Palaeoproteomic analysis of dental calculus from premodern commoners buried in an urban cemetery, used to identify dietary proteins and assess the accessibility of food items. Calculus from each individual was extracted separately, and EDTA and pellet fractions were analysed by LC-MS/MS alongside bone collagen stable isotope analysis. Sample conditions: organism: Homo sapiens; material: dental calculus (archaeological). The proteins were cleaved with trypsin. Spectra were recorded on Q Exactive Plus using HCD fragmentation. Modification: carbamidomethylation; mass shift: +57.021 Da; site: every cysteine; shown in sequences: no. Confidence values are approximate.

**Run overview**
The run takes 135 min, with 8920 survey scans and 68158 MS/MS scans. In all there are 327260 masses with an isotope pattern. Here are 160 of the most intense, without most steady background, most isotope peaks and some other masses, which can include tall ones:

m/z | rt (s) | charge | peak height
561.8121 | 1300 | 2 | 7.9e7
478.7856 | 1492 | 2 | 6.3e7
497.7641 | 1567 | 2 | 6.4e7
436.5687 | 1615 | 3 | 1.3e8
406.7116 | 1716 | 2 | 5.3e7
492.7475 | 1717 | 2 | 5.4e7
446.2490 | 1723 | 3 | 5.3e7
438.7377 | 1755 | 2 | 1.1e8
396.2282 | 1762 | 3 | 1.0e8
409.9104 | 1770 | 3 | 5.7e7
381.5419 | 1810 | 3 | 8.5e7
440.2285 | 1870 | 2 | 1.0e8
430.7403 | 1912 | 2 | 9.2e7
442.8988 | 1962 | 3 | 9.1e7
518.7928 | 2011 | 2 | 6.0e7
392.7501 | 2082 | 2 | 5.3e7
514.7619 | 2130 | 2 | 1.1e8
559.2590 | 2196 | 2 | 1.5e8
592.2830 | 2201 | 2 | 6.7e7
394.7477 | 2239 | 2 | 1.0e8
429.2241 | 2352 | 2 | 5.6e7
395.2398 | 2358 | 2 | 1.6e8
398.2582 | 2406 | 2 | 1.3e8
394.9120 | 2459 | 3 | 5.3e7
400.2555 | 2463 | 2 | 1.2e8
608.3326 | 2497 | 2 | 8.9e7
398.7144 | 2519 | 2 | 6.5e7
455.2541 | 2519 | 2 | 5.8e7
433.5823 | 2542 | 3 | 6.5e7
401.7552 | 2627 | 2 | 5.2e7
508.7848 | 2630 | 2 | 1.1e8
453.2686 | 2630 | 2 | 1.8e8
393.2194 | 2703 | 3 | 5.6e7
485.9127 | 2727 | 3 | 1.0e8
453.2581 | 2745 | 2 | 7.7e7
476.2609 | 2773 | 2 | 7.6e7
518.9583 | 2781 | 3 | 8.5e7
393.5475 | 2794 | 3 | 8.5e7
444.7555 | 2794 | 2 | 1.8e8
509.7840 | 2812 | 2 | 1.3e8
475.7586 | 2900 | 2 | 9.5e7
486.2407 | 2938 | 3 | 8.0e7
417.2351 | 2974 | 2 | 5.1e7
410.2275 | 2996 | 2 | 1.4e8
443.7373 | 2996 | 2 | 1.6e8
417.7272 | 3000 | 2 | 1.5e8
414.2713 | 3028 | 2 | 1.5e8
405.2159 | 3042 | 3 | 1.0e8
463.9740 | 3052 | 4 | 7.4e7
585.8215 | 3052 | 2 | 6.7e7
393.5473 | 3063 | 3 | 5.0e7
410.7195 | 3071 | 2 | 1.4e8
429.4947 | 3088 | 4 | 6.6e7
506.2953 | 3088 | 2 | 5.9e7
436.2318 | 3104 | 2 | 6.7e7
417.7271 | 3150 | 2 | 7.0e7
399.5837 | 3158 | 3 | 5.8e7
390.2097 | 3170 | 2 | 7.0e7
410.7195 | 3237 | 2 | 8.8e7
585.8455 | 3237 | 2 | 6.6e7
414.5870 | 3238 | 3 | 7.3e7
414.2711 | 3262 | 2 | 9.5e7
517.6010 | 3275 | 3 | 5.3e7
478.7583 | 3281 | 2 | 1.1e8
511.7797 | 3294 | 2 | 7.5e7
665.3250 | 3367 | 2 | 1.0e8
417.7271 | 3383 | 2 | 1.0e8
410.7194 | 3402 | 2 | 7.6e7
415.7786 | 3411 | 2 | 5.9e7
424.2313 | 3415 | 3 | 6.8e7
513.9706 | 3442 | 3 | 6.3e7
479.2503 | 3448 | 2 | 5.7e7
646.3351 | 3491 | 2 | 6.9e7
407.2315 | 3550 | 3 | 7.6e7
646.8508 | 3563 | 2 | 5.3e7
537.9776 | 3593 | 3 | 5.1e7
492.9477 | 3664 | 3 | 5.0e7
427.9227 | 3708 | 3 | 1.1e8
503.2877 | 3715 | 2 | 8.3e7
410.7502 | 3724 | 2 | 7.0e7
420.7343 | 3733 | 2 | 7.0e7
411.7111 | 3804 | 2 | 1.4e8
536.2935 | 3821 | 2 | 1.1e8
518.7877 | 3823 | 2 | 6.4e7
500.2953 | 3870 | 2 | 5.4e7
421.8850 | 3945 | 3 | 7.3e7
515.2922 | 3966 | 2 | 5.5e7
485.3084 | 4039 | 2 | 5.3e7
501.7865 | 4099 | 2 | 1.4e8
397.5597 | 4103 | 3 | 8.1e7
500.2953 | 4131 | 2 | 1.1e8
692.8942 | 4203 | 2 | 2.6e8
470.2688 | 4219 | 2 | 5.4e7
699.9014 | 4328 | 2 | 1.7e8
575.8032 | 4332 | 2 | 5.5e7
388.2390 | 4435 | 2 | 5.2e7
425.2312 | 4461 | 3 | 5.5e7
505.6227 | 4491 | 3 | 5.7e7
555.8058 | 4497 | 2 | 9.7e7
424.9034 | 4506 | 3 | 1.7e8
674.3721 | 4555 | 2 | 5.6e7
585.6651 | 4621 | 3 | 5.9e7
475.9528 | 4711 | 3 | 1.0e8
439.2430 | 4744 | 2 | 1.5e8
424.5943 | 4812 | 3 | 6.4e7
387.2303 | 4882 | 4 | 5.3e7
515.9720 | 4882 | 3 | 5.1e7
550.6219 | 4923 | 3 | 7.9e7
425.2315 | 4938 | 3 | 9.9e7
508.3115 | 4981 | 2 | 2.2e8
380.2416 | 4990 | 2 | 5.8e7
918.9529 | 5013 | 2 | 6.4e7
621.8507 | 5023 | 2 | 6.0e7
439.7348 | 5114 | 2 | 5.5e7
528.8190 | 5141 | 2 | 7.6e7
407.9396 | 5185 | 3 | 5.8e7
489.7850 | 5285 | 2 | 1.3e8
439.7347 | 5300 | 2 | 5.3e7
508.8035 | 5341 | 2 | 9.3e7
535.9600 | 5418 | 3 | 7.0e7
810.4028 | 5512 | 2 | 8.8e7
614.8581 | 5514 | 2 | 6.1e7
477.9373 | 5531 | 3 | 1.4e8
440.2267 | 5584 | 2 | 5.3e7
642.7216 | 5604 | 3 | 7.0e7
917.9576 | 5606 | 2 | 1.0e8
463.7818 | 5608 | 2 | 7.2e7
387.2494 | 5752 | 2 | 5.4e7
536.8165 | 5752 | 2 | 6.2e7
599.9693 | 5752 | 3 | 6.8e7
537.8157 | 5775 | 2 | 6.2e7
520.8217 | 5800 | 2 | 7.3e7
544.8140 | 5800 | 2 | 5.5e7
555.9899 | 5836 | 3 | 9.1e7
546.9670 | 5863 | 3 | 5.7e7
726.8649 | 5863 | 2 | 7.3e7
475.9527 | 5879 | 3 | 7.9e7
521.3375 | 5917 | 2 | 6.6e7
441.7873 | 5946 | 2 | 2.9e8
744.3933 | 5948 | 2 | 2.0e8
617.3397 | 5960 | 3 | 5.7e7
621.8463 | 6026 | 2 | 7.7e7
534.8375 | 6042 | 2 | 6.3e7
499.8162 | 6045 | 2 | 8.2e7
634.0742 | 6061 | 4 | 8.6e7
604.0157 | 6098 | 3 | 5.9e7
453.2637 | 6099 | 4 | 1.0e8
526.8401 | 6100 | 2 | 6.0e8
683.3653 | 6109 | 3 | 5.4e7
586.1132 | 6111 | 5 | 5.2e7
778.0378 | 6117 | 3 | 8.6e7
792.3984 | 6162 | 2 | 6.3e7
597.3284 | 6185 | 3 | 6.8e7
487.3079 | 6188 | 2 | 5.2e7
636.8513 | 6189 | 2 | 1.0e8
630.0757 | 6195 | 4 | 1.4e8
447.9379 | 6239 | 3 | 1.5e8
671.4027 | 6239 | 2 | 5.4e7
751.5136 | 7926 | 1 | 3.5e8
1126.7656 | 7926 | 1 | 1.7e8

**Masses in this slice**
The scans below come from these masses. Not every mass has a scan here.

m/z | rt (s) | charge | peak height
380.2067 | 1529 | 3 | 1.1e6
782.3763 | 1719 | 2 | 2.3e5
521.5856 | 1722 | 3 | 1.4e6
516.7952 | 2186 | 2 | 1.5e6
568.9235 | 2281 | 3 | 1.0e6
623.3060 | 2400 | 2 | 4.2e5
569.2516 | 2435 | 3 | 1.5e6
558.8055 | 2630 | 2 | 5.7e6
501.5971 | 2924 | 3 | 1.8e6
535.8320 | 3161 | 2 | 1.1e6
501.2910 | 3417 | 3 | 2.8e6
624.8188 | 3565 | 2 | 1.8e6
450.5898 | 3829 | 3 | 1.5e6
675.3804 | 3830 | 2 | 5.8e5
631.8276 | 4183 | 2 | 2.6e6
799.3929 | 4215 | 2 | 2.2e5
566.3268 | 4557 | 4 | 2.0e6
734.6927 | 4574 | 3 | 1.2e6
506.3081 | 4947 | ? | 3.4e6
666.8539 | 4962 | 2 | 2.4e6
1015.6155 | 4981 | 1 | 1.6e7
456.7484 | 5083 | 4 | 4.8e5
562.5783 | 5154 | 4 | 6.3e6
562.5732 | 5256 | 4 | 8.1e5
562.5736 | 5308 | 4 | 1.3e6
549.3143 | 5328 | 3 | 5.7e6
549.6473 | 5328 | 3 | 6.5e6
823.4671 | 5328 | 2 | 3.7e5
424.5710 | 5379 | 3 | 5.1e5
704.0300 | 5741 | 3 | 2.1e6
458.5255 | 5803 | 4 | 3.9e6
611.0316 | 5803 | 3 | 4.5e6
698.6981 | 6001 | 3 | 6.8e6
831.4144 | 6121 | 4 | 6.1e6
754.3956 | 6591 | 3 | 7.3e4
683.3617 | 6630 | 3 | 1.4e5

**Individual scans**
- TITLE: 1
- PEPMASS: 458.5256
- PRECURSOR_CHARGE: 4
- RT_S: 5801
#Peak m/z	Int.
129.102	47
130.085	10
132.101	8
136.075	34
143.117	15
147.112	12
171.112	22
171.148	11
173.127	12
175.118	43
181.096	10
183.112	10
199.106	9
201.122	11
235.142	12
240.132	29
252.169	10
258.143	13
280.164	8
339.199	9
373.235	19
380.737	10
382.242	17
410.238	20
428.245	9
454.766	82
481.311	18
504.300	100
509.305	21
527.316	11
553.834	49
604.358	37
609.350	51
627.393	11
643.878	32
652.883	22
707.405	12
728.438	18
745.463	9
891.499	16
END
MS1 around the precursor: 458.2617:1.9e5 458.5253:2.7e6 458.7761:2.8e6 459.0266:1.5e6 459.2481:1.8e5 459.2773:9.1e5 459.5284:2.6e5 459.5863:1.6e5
Suggested sequence: EKGIVPTVVYTSLLRR [confident, 99%]
Labelled peaks:
136.075	Y immonium
143.117	internal GI-28
171.112	internal GI
173.127	internal TV-28
175.118	y1
181.096	internal PT-18
183.112	internal TV-18
199.106	internal PT
201.122	internal TV
240.132	b2-18
258.143	b2
373.235	y6^2
410.238	b4-18
428.245	b4
454.766	y7^2
504.300	y8^2
509.305	b5-18
527.316	b5
553.834	y9^2
604.358	y10^2
627.393	y5-17
643.878	y11-18^2
652.883	y11^2
707.405	b7-18
728.438	y6-17
745.463	y6
891.499	y7-17

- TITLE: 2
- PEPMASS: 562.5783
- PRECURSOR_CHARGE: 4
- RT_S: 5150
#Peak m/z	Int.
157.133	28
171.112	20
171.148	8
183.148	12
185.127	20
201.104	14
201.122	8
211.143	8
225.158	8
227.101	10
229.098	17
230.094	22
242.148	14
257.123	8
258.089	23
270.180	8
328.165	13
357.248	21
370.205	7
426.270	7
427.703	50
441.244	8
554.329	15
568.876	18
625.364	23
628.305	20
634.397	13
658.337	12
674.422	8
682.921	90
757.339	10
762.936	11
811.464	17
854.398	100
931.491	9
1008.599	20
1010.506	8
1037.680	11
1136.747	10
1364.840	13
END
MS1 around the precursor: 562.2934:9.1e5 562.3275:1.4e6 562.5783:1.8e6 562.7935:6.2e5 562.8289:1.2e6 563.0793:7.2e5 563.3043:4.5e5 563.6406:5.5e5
Suggested sequence: ALLQQAPCPMVVVRPTKPIK isolated at M+1 [confident, 99%]
Labelled peaks:
157.133	a2
183.148	internal PI-28
185.127	b2
201.104	internal PM-28
211.143	internal PI
229.098	internal PM
230.094	internal PC-28
242.148	internal LQ
257.123	internal QQ
258.089	internal PC
328.165	internal PMV
357.248	y3
370.205	internal LQQ
426.270	b4
441.244	internal LQQA
554.329	b5
568.876	y10^2
625.364	b6
634.397	y11^2
682.921	y12^2
762.936	y13^2
811.464	y14^2
1037.680	y9
1136.747	y10
1364.840	y12

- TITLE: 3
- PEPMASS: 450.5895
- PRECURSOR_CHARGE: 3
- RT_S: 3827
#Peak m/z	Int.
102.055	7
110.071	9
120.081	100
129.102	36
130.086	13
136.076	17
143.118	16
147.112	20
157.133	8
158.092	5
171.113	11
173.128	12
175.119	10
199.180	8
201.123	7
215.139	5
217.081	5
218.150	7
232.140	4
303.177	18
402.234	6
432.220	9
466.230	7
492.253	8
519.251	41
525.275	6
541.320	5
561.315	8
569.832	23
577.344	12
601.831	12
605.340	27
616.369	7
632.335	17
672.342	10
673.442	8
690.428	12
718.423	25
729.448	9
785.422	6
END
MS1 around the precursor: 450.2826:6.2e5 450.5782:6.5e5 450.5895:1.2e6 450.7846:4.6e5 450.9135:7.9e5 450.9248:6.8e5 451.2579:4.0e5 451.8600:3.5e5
Suggested sequence: YRATILLSEAGR [confident, 99%]
Labelled peaks:
102.055	E immonium
136.076	Y immonium
158.092	y1-17
175.119	y1
232.140	y2
303.177	y3
432.220	y4
492.253	b4
519.251	y5
577.344	a5
605.340	b5
632.335	y6
690.428	a6
718.423	b6

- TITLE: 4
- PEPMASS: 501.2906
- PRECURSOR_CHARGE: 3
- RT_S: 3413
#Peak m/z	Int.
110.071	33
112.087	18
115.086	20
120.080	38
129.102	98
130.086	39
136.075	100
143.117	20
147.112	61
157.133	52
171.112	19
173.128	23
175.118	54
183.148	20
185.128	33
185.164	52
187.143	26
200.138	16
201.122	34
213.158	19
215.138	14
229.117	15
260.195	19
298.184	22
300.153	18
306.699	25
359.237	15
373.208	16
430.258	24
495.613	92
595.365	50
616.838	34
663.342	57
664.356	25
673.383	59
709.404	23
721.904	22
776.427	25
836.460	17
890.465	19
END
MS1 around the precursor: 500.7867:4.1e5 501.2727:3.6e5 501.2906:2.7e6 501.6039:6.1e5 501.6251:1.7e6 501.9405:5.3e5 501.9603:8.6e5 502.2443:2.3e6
Suggested sequence: RITEYLNPRIAR [fairly confident, 95%]
Labelled peaks:
112.087	R-17 immonium
136.075	Y immonium
157.133	internal IA-28
175.118	y1
185.128	internal IA
187.143	internal IT-28
215.138	internal IT
298.184	y5-17^2
306.699	y5^2
359.237	y3
495.613	p-17^3
595.365	y5-17
616.838	y10^2
663.342	b5
673.383	y11^2
709.404	y6-17
776.427	b6
890.465	b7

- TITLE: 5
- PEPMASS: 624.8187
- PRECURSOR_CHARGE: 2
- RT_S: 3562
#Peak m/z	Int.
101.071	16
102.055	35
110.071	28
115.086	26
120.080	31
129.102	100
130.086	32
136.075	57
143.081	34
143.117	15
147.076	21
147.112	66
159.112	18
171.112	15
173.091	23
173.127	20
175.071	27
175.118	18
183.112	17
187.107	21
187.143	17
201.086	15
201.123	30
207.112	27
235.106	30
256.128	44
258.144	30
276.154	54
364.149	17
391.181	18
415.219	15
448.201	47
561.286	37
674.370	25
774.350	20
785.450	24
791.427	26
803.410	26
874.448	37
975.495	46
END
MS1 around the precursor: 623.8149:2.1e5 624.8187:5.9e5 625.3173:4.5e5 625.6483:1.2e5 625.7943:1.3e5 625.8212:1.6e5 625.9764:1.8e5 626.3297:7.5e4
Suggested sequence: SSVTAEIIGDEK [confident, 99%]
Labelled peaks:
102.055	E immonium
129.102	y1-18
130.086	y1-17
143.117	internal IG-28
147.076	a2
147.112	y1
159.112	internal SV-28
171.112	internal IG
173.091	internal TA
173.127	internal VT-28
175.071	b2
183.112	internal VT-18
187.107	internal SV
201.086	internal AE
201.123	internal VT
256.128	b3-18
258.144	y2-18
276.154	y2
391.181	y3
415.219	internal TAEI
448.201	y4
561.286	y5
674.370	y6
803.410	y7
874.448	y8
975.495	y9

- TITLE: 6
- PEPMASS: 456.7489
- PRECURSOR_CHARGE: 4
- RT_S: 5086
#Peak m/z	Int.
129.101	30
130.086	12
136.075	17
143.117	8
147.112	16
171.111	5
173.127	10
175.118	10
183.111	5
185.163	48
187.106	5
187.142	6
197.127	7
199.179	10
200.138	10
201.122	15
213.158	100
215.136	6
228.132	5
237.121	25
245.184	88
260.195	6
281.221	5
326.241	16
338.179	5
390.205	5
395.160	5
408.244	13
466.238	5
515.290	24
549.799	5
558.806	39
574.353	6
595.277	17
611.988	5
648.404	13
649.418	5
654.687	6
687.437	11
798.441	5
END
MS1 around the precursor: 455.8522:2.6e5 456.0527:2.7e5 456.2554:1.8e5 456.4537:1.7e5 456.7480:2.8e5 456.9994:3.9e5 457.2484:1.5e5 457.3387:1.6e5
Suggested sequence: TVHGAEISDVVRAVASGR [confident, 99%]
Labelled peaks:
173.127	a2
175.118	y1
183.111	b2-18
201.122	b2
338.179	b3
390.205	y4
408.244	y8^2
466.238	b5
515.290	y10^2
549.799	y11-18^2
558.806	y11^2
595.277	b6

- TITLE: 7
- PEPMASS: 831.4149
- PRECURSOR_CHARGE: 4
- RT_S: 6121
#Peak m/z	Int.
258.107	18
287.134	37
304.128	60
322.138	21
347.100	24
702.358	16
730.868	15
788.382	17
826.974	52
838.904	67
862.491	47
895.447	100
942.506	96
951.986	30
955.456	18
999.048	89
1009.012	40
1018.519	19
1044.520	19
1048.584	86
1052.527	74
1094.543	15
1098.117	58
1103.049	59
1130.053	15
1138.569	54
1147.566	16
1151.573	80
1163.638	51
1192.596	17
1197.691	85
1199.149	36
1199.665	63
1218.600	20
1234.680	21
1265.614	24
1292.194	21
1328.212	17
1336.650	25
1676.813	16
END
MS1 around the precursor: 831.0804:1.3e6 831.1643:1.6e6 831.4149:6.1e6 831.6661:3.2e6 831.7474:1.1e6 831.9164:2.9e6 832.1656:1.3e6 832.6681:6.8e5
Suggested sequence: GTYADCADAAMVVICAGAAQKPGETRLQLVGK isolated at M+1 [fairly confident, 90%]
Labelled peaks:
258.107	internal ADA
304.128	b3-18
322.138	b3
347.100	internal ADC
826.974	y16^2
862.491	y17^2
942.506	y18^2
999.048	y19^2
1048.584	y20^2
1098.117	y21^2
1163.638	y22^2
1197.691	y11
1199.149	y23^2
1234.680	y24^2
1292.194	y25^2

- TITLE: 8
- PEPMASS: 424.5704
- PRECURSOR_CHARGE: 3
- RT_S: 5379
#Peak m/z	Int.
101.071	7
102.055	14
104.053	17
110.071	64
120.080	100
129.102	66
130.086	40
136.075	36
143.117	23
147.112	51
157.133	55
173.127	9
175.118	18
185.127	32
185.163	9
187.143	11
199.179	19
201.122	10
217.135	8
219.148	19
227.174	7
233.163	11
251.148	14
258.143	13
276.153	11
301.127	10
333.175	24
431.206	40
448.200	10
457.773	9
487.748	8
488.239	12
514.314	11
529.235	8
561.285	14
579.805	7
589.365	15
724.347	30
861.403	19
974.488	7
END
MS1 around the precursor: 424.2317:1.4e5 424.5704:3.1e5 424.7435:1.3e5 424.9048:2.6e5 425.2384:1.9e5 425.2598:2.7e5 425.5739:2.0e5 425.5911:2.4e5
Suggested sequence: IALLHYIDGEK [confident, 99%]
Labelled peaks:
102.055	E immonium
110.071	H immonium
129.102	y1-18
130.086	y1-17
136.075	Y immonium
147.112	y1
157.133	a2
185.127	b2
199.179	internal LL-28
227.174	internal LL
251.148	internal LH
258.143	y2-18
276.153	y2
301.127	internal HY
333.175	y3
431.206	y7^2
448.200	y4
487.748	y8^2
529.235	internal HYID
561.285	y5
579.805	y10^2
724.347	y6
861.403	y7
974.488	y8

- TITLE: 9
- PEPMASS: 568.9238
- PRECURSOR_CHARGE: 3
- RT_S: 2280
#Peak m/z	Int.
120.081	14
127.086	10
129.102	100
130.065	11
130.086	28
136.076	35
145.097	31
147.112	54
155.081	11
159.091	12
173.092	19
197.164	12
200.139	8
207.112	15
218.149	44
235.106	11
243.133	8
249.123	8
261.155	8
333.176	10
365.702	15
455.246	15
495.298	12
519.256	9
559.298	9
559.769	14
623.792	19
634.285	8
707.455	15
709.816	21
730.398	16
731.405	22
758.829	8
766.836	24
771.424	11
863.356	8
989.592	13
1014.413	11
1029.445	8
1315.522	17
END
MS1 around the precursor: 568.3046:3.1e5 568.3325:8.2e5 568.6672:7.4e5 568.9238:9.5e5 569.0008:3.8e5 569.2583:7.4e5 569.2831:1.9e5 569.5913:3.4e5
Suggested sequence: ATNGDNRLGGDDWDAK [confident, 99%]
Labelled peaks:
129.102	y1-18
130.086	y1-17
145.097	a2
147.112	y1
155.081	b2-18
159.091	W immonium
173.092	b2
200.139	y2-18
218.149	y2
333.176	y3
519.256	y4
623.792	y11^2
634.285	y5
709.816	y13^2
766.836	y14^2
863.356	y8

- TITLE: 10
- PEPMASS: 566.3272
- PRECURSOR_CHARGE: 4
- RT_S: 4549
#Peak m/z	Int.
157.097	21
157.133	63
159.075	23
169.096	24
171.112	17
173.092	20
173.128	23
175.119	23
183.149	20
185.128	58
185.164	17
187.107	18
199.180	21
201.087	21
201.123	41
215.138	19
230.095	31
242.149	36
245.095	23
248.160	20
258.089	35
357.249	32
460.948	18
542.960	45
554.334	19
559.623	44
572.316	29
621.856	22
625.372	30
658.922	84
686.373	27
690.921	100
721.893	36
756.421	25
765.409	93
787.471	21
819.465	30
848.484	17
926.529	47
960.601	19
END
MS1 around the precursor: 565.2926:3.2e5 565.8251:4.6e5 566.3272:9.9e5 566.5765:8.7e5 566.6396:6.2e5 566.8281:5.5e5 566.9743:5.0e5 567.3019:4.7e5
Suggested sequence: ALLQQAPCPM[Oxidation]VVVRPTKPIK [fairly confident, 90%]
Labelled peaks:
157.133	a2
185.128	b2
357.249	y3
460.948	y12^3
554.334	b5
625.372	b6
658.922	y12-64^2
690.921	y12^2
819.465	y14^2

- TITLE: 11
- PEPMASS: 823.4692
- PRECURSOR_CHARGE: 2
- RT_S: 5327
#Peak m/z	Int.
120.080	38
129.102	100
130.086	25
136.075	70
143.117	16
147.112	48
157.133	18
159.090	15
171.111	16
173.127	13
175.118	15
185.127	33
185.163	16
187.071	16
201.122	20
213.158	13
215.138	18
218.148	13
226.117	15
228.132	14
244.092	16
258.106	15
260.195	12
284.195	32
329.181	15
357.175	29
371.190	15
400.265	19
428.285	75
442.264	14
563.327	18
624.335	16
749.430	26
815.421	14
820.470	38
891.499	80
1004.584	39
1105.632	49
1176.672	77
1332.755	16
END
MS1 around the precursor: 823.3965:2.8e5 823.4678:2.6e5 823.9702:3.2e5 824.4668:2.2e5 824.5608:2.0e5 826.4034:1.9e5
Suggested sequence: IAEGVATLAASVYPRK [confident, 99%]
Labelled peaks:
129.102	y1-18
130.086	y1-17
136.075	Y immonium
143.117	internal VA-28
147.112	y1
157.133	a2
171.111	internal VA
185.127	b2
187.071	internal EG
215.138	internal TL
228.132	internal GVA
258.106	internal AEG
329.181	internal GVAT
357.175	internal AEGV
371.190	b4
400.265	y3
563.327	y4
624.335	b7-18
749.430	y6
820.470	y7
891.499	y8
1004.584	y9
1105.632	y10
1176.672	y11
1332.755	y13

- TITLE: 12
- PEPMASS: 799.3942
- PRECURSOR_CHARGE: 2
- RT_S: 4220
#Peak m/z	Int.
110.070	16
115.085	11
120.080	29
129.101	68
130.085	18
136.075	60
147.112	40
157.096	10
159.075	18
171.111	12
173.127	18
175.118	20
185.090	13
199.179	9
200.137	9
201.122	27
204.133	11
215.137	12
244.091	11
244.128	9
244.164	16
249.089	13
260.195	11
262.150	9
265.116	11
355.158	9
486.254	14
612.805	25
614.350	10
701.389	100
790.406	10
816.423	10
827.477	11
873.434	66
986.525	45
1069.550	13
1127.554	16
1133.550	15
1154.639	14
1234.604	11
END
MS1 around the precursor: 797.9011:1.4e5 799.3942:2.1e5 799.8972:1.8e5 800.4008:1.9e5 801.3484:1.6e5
Suggested sequence: no confident match

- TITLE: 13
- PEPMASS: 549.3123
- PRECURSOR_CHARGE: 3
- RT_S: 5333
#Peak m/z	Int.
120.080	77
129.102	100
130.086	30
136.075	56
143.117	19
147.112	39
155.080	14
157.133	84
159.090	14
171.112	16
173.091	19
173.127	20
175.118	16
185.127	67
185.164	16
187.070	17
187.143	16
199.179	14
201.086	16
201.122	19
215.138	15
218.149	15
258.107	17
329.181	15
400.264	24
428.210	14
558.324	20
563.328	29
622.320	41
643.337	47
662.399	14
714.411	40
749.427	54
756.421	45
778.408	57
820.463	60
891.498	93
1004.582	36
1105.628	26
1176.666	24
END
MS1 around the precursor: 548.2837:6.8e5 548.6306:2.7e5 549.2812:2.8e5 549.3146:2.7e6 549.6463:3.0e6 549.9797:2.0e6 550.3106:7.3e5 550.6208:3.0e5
Same neutral mass as scan 11, at another charge and at about the same time. Recurring here: scan 11's y3, y4, y6, y7, y8, y9, y10 and y11.
Suggested sequence: IAEGVATLAASVYPRK [confident, 99%]
Labelled peaks:
129.102	y1-18
130.086	y1-17
136.075	Y immonium
143.117	internal VA-28
147.112	y1
155.080	internal AT-18
157.133	a2
171.112	internal VA
173.091	internal AT
185.127	b2
187.070	internal EG
187.143	internal TL-28
201.086	internal AE
215.138	internal TL
258.107	internal AEG
329.181	internal GVAT
400.264	y3
563.328	y4
662.399	y5
749.427	y6
820.463	y7
891.498	y8
1004.582	y9
1105.628	y10
1176.666	y11

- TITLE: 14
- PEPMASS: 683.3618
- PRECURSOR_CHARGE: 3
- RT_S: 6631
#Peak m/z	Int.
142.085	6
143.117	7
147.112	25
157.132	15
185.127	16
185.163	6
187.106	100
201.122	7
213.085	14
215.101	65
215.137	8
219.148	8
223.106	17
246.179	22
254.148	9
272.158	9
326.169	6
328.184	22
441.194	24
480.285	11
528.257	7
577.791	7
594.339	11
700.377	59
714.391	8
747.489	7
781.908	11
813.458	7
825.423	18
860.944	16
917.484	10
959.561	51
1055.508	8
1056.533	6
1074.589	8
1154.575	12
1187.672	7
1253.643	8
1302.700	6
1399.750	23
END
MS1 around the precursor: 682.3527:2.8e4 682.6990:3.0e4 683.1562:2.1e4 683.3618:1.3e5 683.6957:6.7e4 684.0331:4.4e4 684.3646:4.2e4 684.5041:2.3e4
Suggested sequence: DVLASYPDLDPDRVFVVK [confident, 99%]
Labelled peaks:
147.112	y1
157.132	internal LA-28
185.127	internal LA
187.106	a2
213.085	internal PD
215.101	b2
246.179	y2
254.148	internal LAS-18
272.158	internal LAS
326.169	internal PDL
328.184	b3
441.194	internal PDLD
480.285	y8^2
594.339	y10^2
700.377	y12^2
714.391	internal PDRVFV
747.489	y6
781.908	y13^2
825.423	y14^2
860.944	y15^2
917.484	y16^2
959.561	y8
1074.589	y9
1187.672	y10
1302.700	y11
1399.750	y12

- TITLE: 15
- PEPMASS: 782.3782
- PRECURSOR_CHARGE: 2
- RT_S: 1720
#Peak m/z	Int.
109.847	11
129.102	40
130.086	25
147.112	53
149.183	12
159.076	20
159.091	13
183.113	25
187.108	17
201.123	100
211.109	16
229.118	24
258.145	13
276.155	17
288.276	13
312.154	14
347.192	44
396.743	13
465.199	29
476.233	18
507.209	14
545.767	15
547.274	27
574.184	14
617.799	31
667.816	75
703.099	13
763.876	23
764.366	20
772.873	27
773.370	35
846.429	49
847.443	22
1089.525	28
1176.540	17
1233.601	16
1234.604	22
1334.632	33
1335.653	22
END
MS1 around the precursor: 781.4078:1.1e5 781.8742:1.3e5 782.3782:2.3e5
Suggested sequence: EVTGSGWGNKAEAEK isolated at M+1 [confident, 99%]
Labelled peaks:
129.102	y1-18
130.086	y1-17
147.112	y1
159.076	internal TG
159.091	W immonium
201.123	a2
211.109	b2-18
229.118	b2
258.145	y2-18
276.155	y2
312.154	b3-18
347.192	y3
476.233	y4
547.274	y5
667.816	y13^2
772.873	p-18^2
773.370	p-17^2
846.429	y8
1089.525	y10
1334.632	y13

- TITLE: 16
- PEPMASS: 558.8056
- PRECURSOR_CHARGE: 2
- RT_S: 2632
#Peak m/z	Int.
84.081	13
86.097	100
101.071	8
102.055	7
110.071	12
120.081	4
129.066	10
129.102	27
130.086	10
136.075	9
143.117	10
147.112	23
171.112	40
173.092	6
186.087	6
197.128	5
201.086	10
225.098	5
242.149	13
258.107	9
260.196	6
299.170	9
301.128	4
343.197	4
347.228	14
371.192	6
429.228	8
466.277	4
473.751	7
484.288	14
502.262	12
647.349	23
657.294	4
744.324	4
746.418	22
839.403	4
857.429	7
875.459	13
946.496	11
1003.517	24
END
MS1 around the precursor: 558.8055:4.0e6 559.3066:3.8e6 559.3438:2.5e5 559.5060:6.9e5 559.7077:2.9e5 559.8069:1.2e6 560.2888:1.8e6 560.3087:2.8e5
Suggested sequence: LGAEVYHSLK [confident, 99%]
Labelled peaks:
84.081	K-17 immonium
86.097	L/I immonium
101.071	internal GA-28
102.055	E immonium
110.071	H immonium
129.066	internal GA
129.102	y1-18
130.086	y1-17
136.075	Y immonium
143.117	a2
147.112	y1
171.112	b2
173.092	internal AE-28
201.086	internal AE
225.098	internal HS
242.149	b3
258.107	internal GAE
260.196	y2
301.128	internal YH
343.197	a4
347.228	y3
371.192	b4
429.228	y7-18^2
466.277	y4-18
473.751	y8^2
484.288	y4
502.262	y9^2
647.349	y5
746.418	y6
839.403	b8-18
875.459	y7
946.496	y8
1003.517	y9

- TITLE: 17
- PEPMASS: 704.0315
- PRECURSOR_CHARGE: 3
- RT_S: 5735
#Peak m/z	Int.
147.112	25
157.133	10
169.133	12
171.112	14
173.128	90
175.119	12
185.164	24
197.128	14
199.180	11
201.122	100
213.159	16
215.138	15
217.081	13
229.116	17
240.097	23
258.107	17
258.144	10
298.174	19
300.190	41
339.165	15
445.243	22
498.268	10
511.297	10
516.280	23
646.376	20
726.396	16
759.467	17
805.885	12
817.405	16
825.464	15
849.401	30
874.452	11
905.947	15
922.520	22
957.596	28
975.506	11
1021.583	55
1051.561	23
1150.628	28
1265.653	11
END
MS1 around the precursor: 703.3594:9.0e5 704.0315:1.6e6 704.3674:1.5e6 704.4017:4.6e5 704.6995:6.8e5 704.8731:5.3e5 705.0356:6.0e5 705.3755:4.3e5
Suggested sequence: SLVLSSEEDEPVVM[Oxidation]YLRK [confident, 99%]
Labelled peaks:
147.112	y1
169.133	internal PV-28
173.128	a2
185.164	internal LV-28
197.128	internal PV
201.122	b2
213.159	internal LV
217.081	internal SE
300.190	b3
511.297	y8^2
726.396	y5
805.885	y13^2
817.405	y14-64^2
825.464	y6
849.401	y14^2
905.947	y15^2
1021.583	y8
1150.628	y9
1265.653	y10

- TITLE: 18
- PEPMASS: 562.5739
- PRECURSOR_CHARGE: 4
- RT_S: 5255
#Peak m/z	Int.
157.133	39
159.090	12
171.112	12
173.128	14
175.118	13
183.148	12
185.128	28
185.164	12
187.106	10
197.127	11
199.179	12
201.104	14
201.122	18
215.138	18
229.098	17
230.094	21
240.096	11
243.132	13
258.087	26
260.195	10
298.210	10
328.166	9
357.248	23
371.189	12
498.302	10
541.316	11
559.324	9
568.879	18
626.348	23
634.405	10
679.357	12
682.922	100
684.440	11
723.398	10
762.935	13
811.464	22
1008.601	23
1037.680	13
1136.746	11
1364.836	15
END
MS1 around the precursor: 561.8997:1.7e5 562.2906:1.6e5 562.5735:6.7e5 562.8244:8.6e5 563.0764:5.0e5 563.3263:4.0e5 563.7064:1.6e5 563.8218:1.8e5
Suggested sequence: ALLQ[Deamidated]QAPCPMVVVRPTKPIK [tentative, 50%]; alternatively ALLQQ[Deamidated]APCPMVVVRPTKPIK [tentative, 45%]
Localization is not certain.
Labelled peaks, assuming the first:
157.133	a2
185.128	b2
201.104	internal PM-28
215.138	internal LQ[Deamidated]-28
229.098	internal PM
230.094	internal PC-28
243.132	internal LQ[Deamidated]
258.087	internal PC
260.195	y2
298.210	b3
328.166	internal PMV
357.248	y3
371.189	internal LQ[Deamidated]Q
541.316	y14^3
568.879	y10^2
626.348	b6
634.405	y11^2
682.922	y12^2
723.398	b7
762.935	y13^2
811.464	y14^2
1037.680	y9
1136.746	y10
1364.836	y12

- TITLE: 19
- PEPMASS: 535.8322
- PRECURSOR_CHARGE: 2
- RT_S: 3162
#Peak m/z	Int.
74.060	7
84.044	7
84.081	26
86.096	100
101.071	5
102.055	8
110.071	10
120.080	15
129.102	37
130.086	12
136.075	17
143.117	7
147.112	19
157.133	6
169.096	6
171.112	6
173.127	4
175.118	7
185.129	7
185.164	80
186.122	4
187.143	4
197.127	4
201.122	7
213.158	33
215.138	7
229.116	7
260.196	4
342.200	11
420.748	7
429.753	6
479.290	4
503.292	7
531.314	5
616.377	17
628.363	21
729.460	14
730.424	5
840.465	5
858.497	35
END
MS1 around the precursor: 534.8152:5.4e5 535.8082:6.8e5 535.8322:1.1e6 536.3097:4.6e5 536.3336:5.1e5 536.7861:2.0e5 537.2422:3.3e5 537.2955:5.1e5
Suggested sequence: LVEIIERAK [confident, 99%]
Labelled peaks:
84.044	E-18 immonium
84.081	K-17 immonium
86.096	L/I immonium
102.055	E immonium
129.102	y1-18
130.086	y1-17
147.112	y1
185.164	a2
201.122	y2-17
213.158	b2
229.116	internal VE
342.200	b3
420.748	y7-18^2
429.753	y7^2
479.290	y8^2
503.292	y4
616.377	y5
729.460	y6
858.497	y7

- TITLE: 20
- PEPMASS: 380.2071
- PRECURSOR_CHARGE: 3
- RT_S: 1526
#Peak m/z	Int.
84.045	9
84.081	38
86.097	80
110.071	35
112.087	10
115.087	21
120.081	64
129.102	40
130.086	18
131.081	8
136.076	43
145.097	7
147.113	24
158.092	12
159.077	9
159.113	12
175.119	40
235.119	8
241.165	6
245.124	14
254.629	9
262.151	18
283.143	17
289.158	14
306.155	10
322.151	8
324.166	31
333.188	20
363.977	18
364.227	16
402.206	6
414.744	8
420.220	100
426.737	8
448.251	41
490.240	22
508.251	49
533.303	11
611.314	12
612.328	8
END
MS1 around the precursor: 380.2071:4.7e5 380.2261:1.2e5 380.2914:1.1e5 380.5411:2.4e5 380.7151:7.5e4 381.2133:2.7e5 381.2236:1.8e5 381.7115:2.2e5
Suggested sequence: SVHPSPLSASR isolated at M+1 [confident, 99%]
Labelled peaks:
86.097	L/I immonium
110.071	H immonium
112.087	R-17 immonium
131.081	internal SA-28
158.092	y1-17
159.077	internal SA
159.113	a2
175.119	y1
235.119	internal HP
245.124	y2-17
254.629	b5^2
262.151	y2
306.155	b3-18
322.151	internal HPS
324.166	b3
333.188	y3
402.206	y4-18
420.220	y4
490.240	b5-18
508.251	b5
533.303	y5

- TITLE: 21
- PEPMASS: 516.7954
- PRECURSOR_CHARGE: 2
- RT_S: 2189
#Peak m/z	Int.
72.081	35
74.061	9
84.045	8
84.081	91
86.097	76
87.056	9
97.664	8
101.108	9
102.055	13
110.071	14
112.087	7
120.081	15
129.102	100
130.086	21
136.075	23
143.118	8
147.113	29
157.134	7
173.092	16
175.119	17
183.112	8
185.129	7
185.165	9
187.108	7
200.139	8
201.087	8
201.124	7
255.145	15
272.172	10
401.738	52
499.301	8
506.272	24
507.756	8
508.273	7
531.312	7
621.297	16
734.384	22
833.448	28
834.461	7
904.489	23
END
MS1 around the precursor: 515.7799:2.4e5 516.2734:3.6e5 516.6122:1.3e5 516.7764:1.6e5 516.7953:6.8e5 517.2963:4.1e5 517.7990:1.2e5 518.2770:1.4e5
Suggested sequence: KAVLDAYPR [confident, 99%]
Labelled peaks:
72.081	V immonium
84.081	K-17 immonium
86.097	L/I immonium
101.108	a1
112.087	R-17 immonium
136.075	Y immonium
175.119	y1
183.112	b2-17
200.139	b2
255.145	y2-17
272.172	y2
506.272	y4
621.297	y5
734.384	y6
833.448	y7
904.489	y8

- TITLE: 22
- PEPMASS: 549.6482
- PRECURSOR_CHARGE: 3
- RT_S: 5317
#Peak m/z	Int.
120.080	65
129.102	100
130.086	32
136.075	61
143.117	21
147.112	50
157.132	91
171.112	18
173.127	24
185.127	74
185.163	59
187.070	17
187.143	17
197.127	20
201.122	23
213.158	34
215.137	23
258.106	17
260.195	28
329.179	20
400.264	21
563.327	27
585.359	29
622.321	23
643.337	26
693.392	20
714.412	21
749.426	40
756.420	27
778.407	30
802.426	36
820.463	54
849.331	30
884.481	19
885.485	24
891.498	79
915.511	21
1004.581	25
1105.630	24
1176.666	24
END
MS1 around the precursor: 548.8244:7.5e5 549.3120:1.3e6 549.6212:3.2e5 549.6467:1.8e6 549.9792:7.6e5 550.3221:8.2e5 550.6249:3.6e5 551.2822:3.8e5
Suggested sequence: IAEGVATLAASVYPRK isolated at M+1 [confident, 99%]
Labelled peaks:
129.102	y1-18
130.086	y1-17
136.075	Y immonium
143.117	internal VA-28
147.112	y1
157.132	a2
171.112	internal VA
185.127	b2
187.070	internal EG
187.143	internal TL-28
197.127	internal TL-18
215.137	internal TL
258.106	internal AEG
329.179	internal GVAT
400.264	y3
563.327	y4
749.426	y6
820.463	y7
891.498	y8
1004.581	y9
1105.630	y10
1176.666	y11

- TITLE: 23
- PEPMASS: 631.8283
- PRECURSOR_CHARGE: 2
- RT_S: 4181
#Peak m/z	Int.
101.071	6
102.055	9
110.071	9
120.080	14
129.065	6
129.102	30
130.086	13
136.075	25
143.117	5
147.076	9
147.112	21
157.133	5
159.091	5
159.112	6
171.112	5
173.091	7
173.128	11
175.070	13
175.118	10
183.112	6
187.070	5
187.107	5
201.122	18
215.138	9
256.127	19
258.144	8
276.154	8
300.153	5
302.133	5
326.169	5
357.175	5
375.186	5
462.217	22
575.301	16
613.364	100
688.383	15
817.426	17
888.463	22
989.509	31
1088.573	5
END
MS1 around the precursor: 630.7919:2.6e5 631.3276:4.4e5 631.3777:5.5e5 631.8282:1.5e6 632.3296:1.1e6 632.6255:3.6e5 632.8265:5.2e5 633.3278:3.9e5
Suggested sequence: unidentified

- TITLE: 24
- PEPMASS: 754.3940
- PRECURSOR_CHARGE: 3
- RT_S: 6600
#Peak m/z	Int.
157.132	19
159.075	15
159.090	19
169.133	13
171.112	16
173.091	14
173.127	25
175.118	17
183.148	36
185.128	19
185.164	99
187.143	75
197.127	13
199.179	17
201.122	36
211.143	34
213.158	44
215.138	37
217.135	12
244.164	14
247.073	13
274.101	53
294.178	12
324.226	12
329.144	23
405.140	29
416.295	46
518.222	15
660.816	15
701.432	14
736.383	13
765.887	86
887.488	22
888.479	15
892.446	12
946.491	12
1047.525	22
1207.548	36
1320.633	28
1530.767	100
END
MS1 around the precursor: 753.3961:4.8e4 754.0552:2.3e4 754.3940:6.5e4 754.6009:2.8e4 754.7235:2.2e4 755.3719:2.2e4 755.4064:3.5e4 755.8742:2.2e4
Suggested sequence: VLAADM[Oxidation]IPIICCGEGLDIRK isolated at M+1 [fairly confident, 90%]
Labelled peaks:
157.132	internal LA-28
171.112	internal GL
183.148	internal IP-28
185.128	internal LA
185.164	a2
211.143	internal IP
213.158	b2
324.226	internal IPI
405.140	internal AADM[Oxidation]
416.295	y3
660.816	y11^2
701.432	y6
765.887	y13^2
887.488	y8
1047.525	y9
1207.548	y10
1320.633	y11
1530.767	y13

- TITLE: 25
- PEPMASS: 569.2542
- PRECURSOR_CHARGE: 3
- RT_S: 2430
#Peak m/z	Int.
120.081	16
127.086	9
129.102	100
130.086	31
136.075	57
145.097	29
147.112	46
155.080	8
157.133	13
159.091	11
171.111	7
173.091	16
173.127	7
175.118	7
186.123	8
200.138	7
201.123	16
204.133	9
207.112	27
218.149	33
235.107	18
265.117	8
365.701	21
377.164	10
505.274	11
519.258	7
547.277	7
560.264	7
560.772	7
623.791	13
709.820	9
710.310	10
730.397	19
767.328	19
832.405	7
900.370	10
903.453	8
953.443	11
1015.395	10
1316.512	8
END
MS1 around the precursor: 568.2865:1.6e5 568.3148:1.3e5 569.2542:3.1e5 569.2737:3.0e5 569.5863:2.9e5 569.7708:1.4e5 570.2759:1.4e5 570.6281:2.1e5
Against scan 9, the neutral mass is about 0.99 Da heavier. Shared peaks include that scan's b2, y1, y2, y4, y11^2 and y13^2. Shifted by that mass, divided by the ion's charge: that scan's y14^2 to 767.328.
Suggested sequence: ATN[Deamidated]GDNRLGGDDWDAK [fairly confident, 90%]
Labelled peaks:
129.102	y1-18
130.086	y1-17
145.097	a2
147.112	y1
155.080	b2-18
159.091	W immonium
173.091	b2
200.138	y2-18
201.123	y2-17
218.149	y2
519.258	y4
623.791	y11^2
709.820	y13^2
767.328	y14^2

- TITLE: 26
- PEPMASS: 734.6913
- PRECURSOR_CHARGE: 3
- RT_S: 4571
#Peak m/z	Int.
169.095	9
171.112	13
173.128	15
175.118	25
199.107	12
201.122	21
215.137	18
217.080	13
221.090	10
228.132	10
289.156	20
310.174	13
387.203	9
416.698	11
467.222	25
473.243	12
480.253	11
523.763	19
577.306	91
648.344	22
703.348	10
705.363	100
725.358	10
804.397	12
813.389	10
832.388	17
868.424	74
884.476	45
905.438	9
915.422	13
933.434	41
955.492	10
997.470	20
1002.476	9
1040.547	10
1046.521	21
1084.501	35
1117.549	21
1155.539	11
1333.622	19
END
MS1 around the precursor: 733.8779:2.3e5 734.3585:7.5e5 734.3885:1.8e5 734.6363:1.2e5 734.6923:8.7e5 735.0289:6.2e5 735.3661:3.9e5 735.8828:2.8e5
Suggested sequence: TPSQRYAELASEYGAPAYAR isolated at M+1 [confident, 99%]
Labelled peaks:
169.095	internal AP
171.112	a2
175.118	y1
199.107	b2
217.080	internal SE
221.090	internal YG
289.156	y5^2
467.222	b8^2
480.253	y4
523.763	b9^2
577.306	y5
648.344	y6
703.348	internal PSQRYA
705.363	y7
804.397	b7
868.424	y8
905.438	a8
915.422	b8-18
933.434	b8
997.470	y9
1046.521	b9
1084.501	y10
1117.549	b10
1155.539	y11
1333.622	b12

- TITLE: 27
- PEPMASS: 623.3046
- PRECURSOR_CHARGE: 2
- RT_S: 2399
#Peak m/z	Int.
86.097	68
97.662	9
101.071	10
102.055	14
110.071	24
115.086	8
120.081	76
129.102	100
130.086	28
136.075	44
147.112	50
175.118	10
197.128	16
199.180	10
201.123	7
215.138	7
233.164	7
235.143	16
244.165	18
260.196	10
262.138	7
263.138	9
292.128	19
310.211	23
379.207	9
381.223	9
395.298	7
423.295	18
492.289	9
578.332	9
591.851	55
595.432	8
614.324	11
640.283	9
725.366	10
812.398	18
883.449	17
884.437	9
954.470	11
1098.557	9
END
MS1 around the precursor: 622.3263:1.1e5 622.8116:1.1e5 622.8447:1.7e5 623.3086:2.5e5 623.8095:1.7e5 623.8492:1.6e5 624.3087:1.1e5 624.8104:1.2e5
Suggested sequence: SGFAASACIHPK [fairly confident, 95%]
Labelled peaks:
86.097	L/I immonium
110.071	H immonium
120.081	F immonium
129.102	y1-18
130.086	y1-17
147.112	y1
244.165	y2
292.128	b3
381.223	y3
725.366	y6
812.398	y7
883.449	y8
954.470	y9

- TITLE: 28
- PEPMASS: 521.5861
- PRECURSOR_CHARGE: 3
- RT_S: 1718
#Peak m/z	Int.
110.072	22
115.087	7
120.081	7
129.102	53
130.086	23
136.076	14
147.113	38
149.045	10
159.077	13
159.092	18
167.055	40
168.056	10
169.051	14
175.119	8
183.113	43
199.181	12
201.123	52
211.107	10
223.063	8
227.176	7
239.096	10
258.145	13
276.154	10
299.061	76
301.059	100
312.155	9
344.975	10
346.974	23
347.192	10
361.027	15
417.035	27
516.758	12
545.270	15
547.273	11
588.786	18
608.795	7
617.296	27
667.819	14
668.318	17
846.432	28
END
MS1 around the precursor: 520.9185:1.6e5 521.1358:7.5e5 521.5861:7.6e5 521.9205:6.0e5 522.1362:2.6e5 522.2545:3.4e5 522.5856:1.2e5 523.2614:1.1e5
Suggested sequence: EVTGSGWGNKAEAEK [confident, 99%]
Labelled peaks:
129.102	y1-18
130.086	y1-17
147.113	y1
159.092	W immonium
201.123	a2
211.107	b2-18
258.145	y2-18
276.154	y2
312.155	b3-18
347.192	y3
516.758	y9^2
545.270	y10^2
547.273	y5
588.786	y11^2
617.296	y12^2
667.819	y13^2
668.318	y13^2 isotope
846.432	y8

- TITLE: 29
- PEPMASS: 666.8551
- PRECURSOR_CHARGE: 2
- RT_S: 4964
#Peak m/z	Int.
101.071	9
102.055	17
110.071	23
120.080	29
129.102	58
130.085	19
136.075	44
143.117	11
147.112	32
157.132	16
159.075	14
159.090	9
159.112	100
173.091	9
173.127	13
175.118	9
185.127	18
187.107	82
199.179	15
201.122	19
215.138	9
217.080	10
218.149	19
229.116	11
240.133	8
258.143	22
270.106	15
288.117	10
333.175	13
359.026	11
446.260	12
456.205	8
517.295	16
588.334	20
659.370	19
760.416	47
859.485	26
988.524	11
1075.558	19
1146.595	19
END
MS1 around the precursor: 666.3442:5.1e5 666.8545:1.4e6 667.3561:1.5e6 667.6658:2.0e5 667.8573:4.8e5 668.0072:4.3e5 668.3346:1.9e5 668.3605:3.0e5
Suggested sequence: SVASEVTAAALDAK [confident, 99%]
Labelled peaks:
102.055	E immonium
129.102	y1-18
130.085	y1-17
147.112	y1
157.132	internal AL-28
159.075	internal AS
159.112	a2
173.091	internal TA
185.127	internal AL
187.107	b2
201.122	y2-17
217.080	internal SE
218.149	y2
229.116	internal EV
240.133	b3-18
258.143	b3
270.106	internal ASE-18
288.117	internal ASE
333.175	y3
446.260	y4
456.205	b5-18
517.295	y5
588.334	y6
659.370	y7
760.416	y8
859.485	y9
988.524	y10
1075.558	y11
1146.595	y12

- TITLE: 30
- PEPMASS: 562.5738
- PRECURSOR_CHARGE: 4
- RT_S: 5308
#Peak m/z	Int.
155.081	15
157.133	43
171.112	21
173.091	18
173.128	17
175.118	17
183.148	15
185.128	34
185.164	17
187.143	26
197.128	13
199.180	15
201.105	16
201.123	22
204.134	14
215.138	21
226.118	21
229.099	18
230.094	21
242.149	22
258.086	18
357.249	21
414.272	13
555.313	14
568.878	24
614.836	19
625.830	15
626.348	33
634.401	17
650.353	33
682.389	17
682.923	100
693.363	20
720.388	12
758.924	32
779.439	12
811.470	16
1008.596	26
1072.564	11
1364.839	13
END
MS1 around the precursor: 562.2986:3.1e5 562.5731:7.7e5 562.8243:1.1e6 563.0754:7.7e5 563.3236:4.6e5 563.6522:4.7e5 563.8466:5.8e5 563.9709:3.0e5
Suggested sequence: ALLQ[Deamidated]QAPCPMVVVRPTKPIK [tentative, 45%]; alternatively ALLQQ[Deamidated]APCPMVVVRPTKPIK [tentative, 45%]
Localization is not certain.
Labelled peaks, assuming the first:
157.133	a2
185.128	b2
357.249	y3
555.313	b5
568.878	y10^2
626.348	b6
634.401	y11^2
682.923	y12^2
811.470	y14^2
1364.839	y12

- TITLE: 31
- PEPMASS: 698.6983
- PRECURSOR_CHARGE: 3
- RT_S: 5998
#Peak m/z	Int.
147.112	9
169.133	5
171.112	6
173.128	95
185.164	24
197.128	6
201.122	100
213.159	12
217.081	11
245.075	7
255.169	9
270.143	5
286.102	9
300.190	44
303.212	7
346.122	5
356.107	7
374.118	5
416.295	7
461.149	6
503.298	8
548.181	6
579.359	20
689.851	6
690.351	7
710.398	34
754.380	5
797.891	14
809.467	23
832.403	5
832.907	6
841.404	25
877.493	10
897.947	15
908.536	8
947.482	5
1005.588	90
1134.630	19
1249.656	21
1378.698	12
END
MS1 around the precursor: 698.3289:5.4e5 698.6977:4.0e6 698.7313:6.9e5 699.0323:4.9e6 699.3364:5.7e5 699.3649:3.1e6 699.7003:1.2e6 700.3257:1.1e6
Compared with scan 17, this peptide measures about 16.00 Da lighter. The peaks in common include scan 17's b2, b3 and y1. Shifted by that mass, divided by the ion's charge: scan 17's y5 to 710.398, y6 to 809.467, y8 to 1005.588, y8^2 to 503.298, y9 to 1134.630.
Suggested sequence: SLVLSSEEDEPVVMYLRK [confident, 99%]
Labelled peaks:
147.112	y1
169.133	internal PV-28
173.128	a2
185.164	internal LV-28
197.128	internal PV
201.122	b2
213.159	internal LV
217.081	internal SE
245.075	internal ED
300.190	b3
303.212	y2
346.122	internal SEE
356.107	internal EED-18
374.118	internal EED
416.295	y3
461.149	internal SEED
503.298	y8^2
579.359	y4
689.851	y11^2
690.351	y11^2 isotope
710.398	y5
754.380	y12^2
797.891	y13^2
809.467	y6
832.403	y14-18^2
832.907	y14-18^2 isotope
841.404	y14^2
897.947	y15^2
908.536	y7
947.482	y16^2
1005.588	y8
1134.630	y9
1249.656	y10
1378.698	y11

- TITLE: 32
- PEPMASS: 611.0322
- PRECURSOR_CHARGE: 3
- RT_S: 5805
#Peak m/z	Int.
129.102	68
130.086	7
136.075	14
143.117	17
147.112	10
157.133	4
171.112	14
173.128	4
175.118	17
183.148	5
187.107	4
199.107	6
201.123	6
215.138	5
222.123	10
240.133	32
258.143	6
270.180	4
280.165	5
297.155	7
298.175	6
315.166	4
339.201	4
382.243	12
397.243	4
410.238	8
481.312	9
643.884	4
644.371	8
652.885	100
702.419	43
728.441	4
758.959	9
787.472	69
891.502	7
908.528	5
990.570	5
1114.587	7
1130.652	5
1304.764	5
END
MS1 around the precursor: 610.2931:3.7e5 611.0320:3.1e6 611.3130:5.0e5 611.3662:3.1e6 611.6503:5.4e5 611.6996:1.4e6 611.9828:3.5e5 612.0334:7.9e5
The same neutral mass as scan 1, in a different charge state and at about the same time. Shared peaks include scan 1's b2, y1 and y11^2.
Suggested sequence: EKGIVPTVVYTSLLRR [fairly confident, 90%]
Labelled peaks:
136.075	Y immonium
143.117	internal GI-28
171.112	internal GI
173.128	internal TV-28
175.118	y1
199.107	internal PT
201.123	internal TV
240.133	b2-18
258.143	b2
270.180	internal GIV
280.165	internal VPT-18
297.155	b3-18
298.175	internal VPT
315.166	b3
397.243	internal VPTV
410.238	b4-18
643.884	y11-18^2
644.371	y11-17^2
652.885	y11^2
702.419	y12^2
728.441	y6-17
758.959	y13^2
787.472	y14^2
891.502	y7-17
908.528	y7
990.570	y8-17
1304.764	y11

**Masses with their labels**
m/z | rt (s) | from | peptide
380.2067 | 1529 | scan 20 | SVHPSPLSASR isolated at M+1
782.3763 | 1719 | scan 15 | EVTGSGWGNKAEAEK isolated at M+1
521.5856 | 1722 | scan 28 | EVTGSGWGNKAEAEK
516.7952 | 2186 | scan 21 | KAVLDAYPR
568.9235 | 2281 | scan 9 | ATNGDNRLGGDDWDAK
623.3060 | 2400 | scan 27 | SGFAASACIHPK
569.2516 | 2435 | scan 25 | ATN[Deamidated]GDNRLGGDDWDAK
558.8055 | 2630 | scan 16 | LGAEVYHSLK
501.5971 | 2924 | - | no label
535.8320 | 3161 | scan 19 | LVEIIERAK
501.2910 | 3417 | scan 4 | RITEYLNPRIAR
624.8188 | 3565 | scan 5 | SSVTAEIIGDEK
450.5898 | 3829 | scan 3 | YRATILLSEAGR
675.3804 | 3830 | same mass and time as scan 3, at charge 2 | YRATILLSEAGR
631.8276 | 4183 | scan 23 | no label
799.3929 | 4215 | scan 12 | no label
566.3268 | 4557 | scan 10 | ALLQQAPCPM[Oxidation]VVVRPTKPIK
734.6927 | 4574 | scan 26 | TPSQRYAELASEYGAPAYAR isolated at M+1
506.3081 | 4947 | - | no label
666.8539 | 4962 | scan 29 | SVASEVTAAALDAK
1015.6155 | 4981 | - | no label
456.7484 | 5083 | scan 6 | TVHGAEISDVVRAVASGR
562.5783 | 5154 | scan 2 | ALLQQAPCPMVVVRPTKPIK isolated at M+1
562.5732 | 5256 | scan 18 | ALLQ[Deamidated]QAPCPMVVVRPTKPIK (site uncertain)
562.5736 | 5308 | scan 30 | ALLQ[Deamidated]QAPCPMVVVRPTKPIK (site uncertain)
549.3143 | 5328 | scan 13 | IAEGVATLAASVYPRK
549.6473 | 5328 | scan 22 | IAEGVATLAASVYPRK isolated at M+1
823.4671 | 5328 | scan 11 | IAEGVATLAASVYPRK
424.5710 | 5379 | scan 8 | IALLHYIDGEK
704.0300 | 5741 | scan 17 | SLVLSSEEDEPVVM[Oxidation]YLRK
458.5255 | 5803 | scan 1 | EKGIVPTVVYTSLLRR
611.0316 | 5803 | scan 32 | EKGIVPTVVYTSLLRR
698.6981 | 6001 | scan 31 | SLVLSSEEDEPVVMYLRK
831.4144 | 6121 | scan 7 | GTYADCADAAMVVICAGAAQKPGETRLQLVGK isolated at M+1
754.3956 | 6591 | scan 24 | VLAADM[Oxidation]IPIICCGEGLDIRK isolated at M+1
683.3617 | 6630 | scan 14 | DVLASYPDLDPDRVFVVK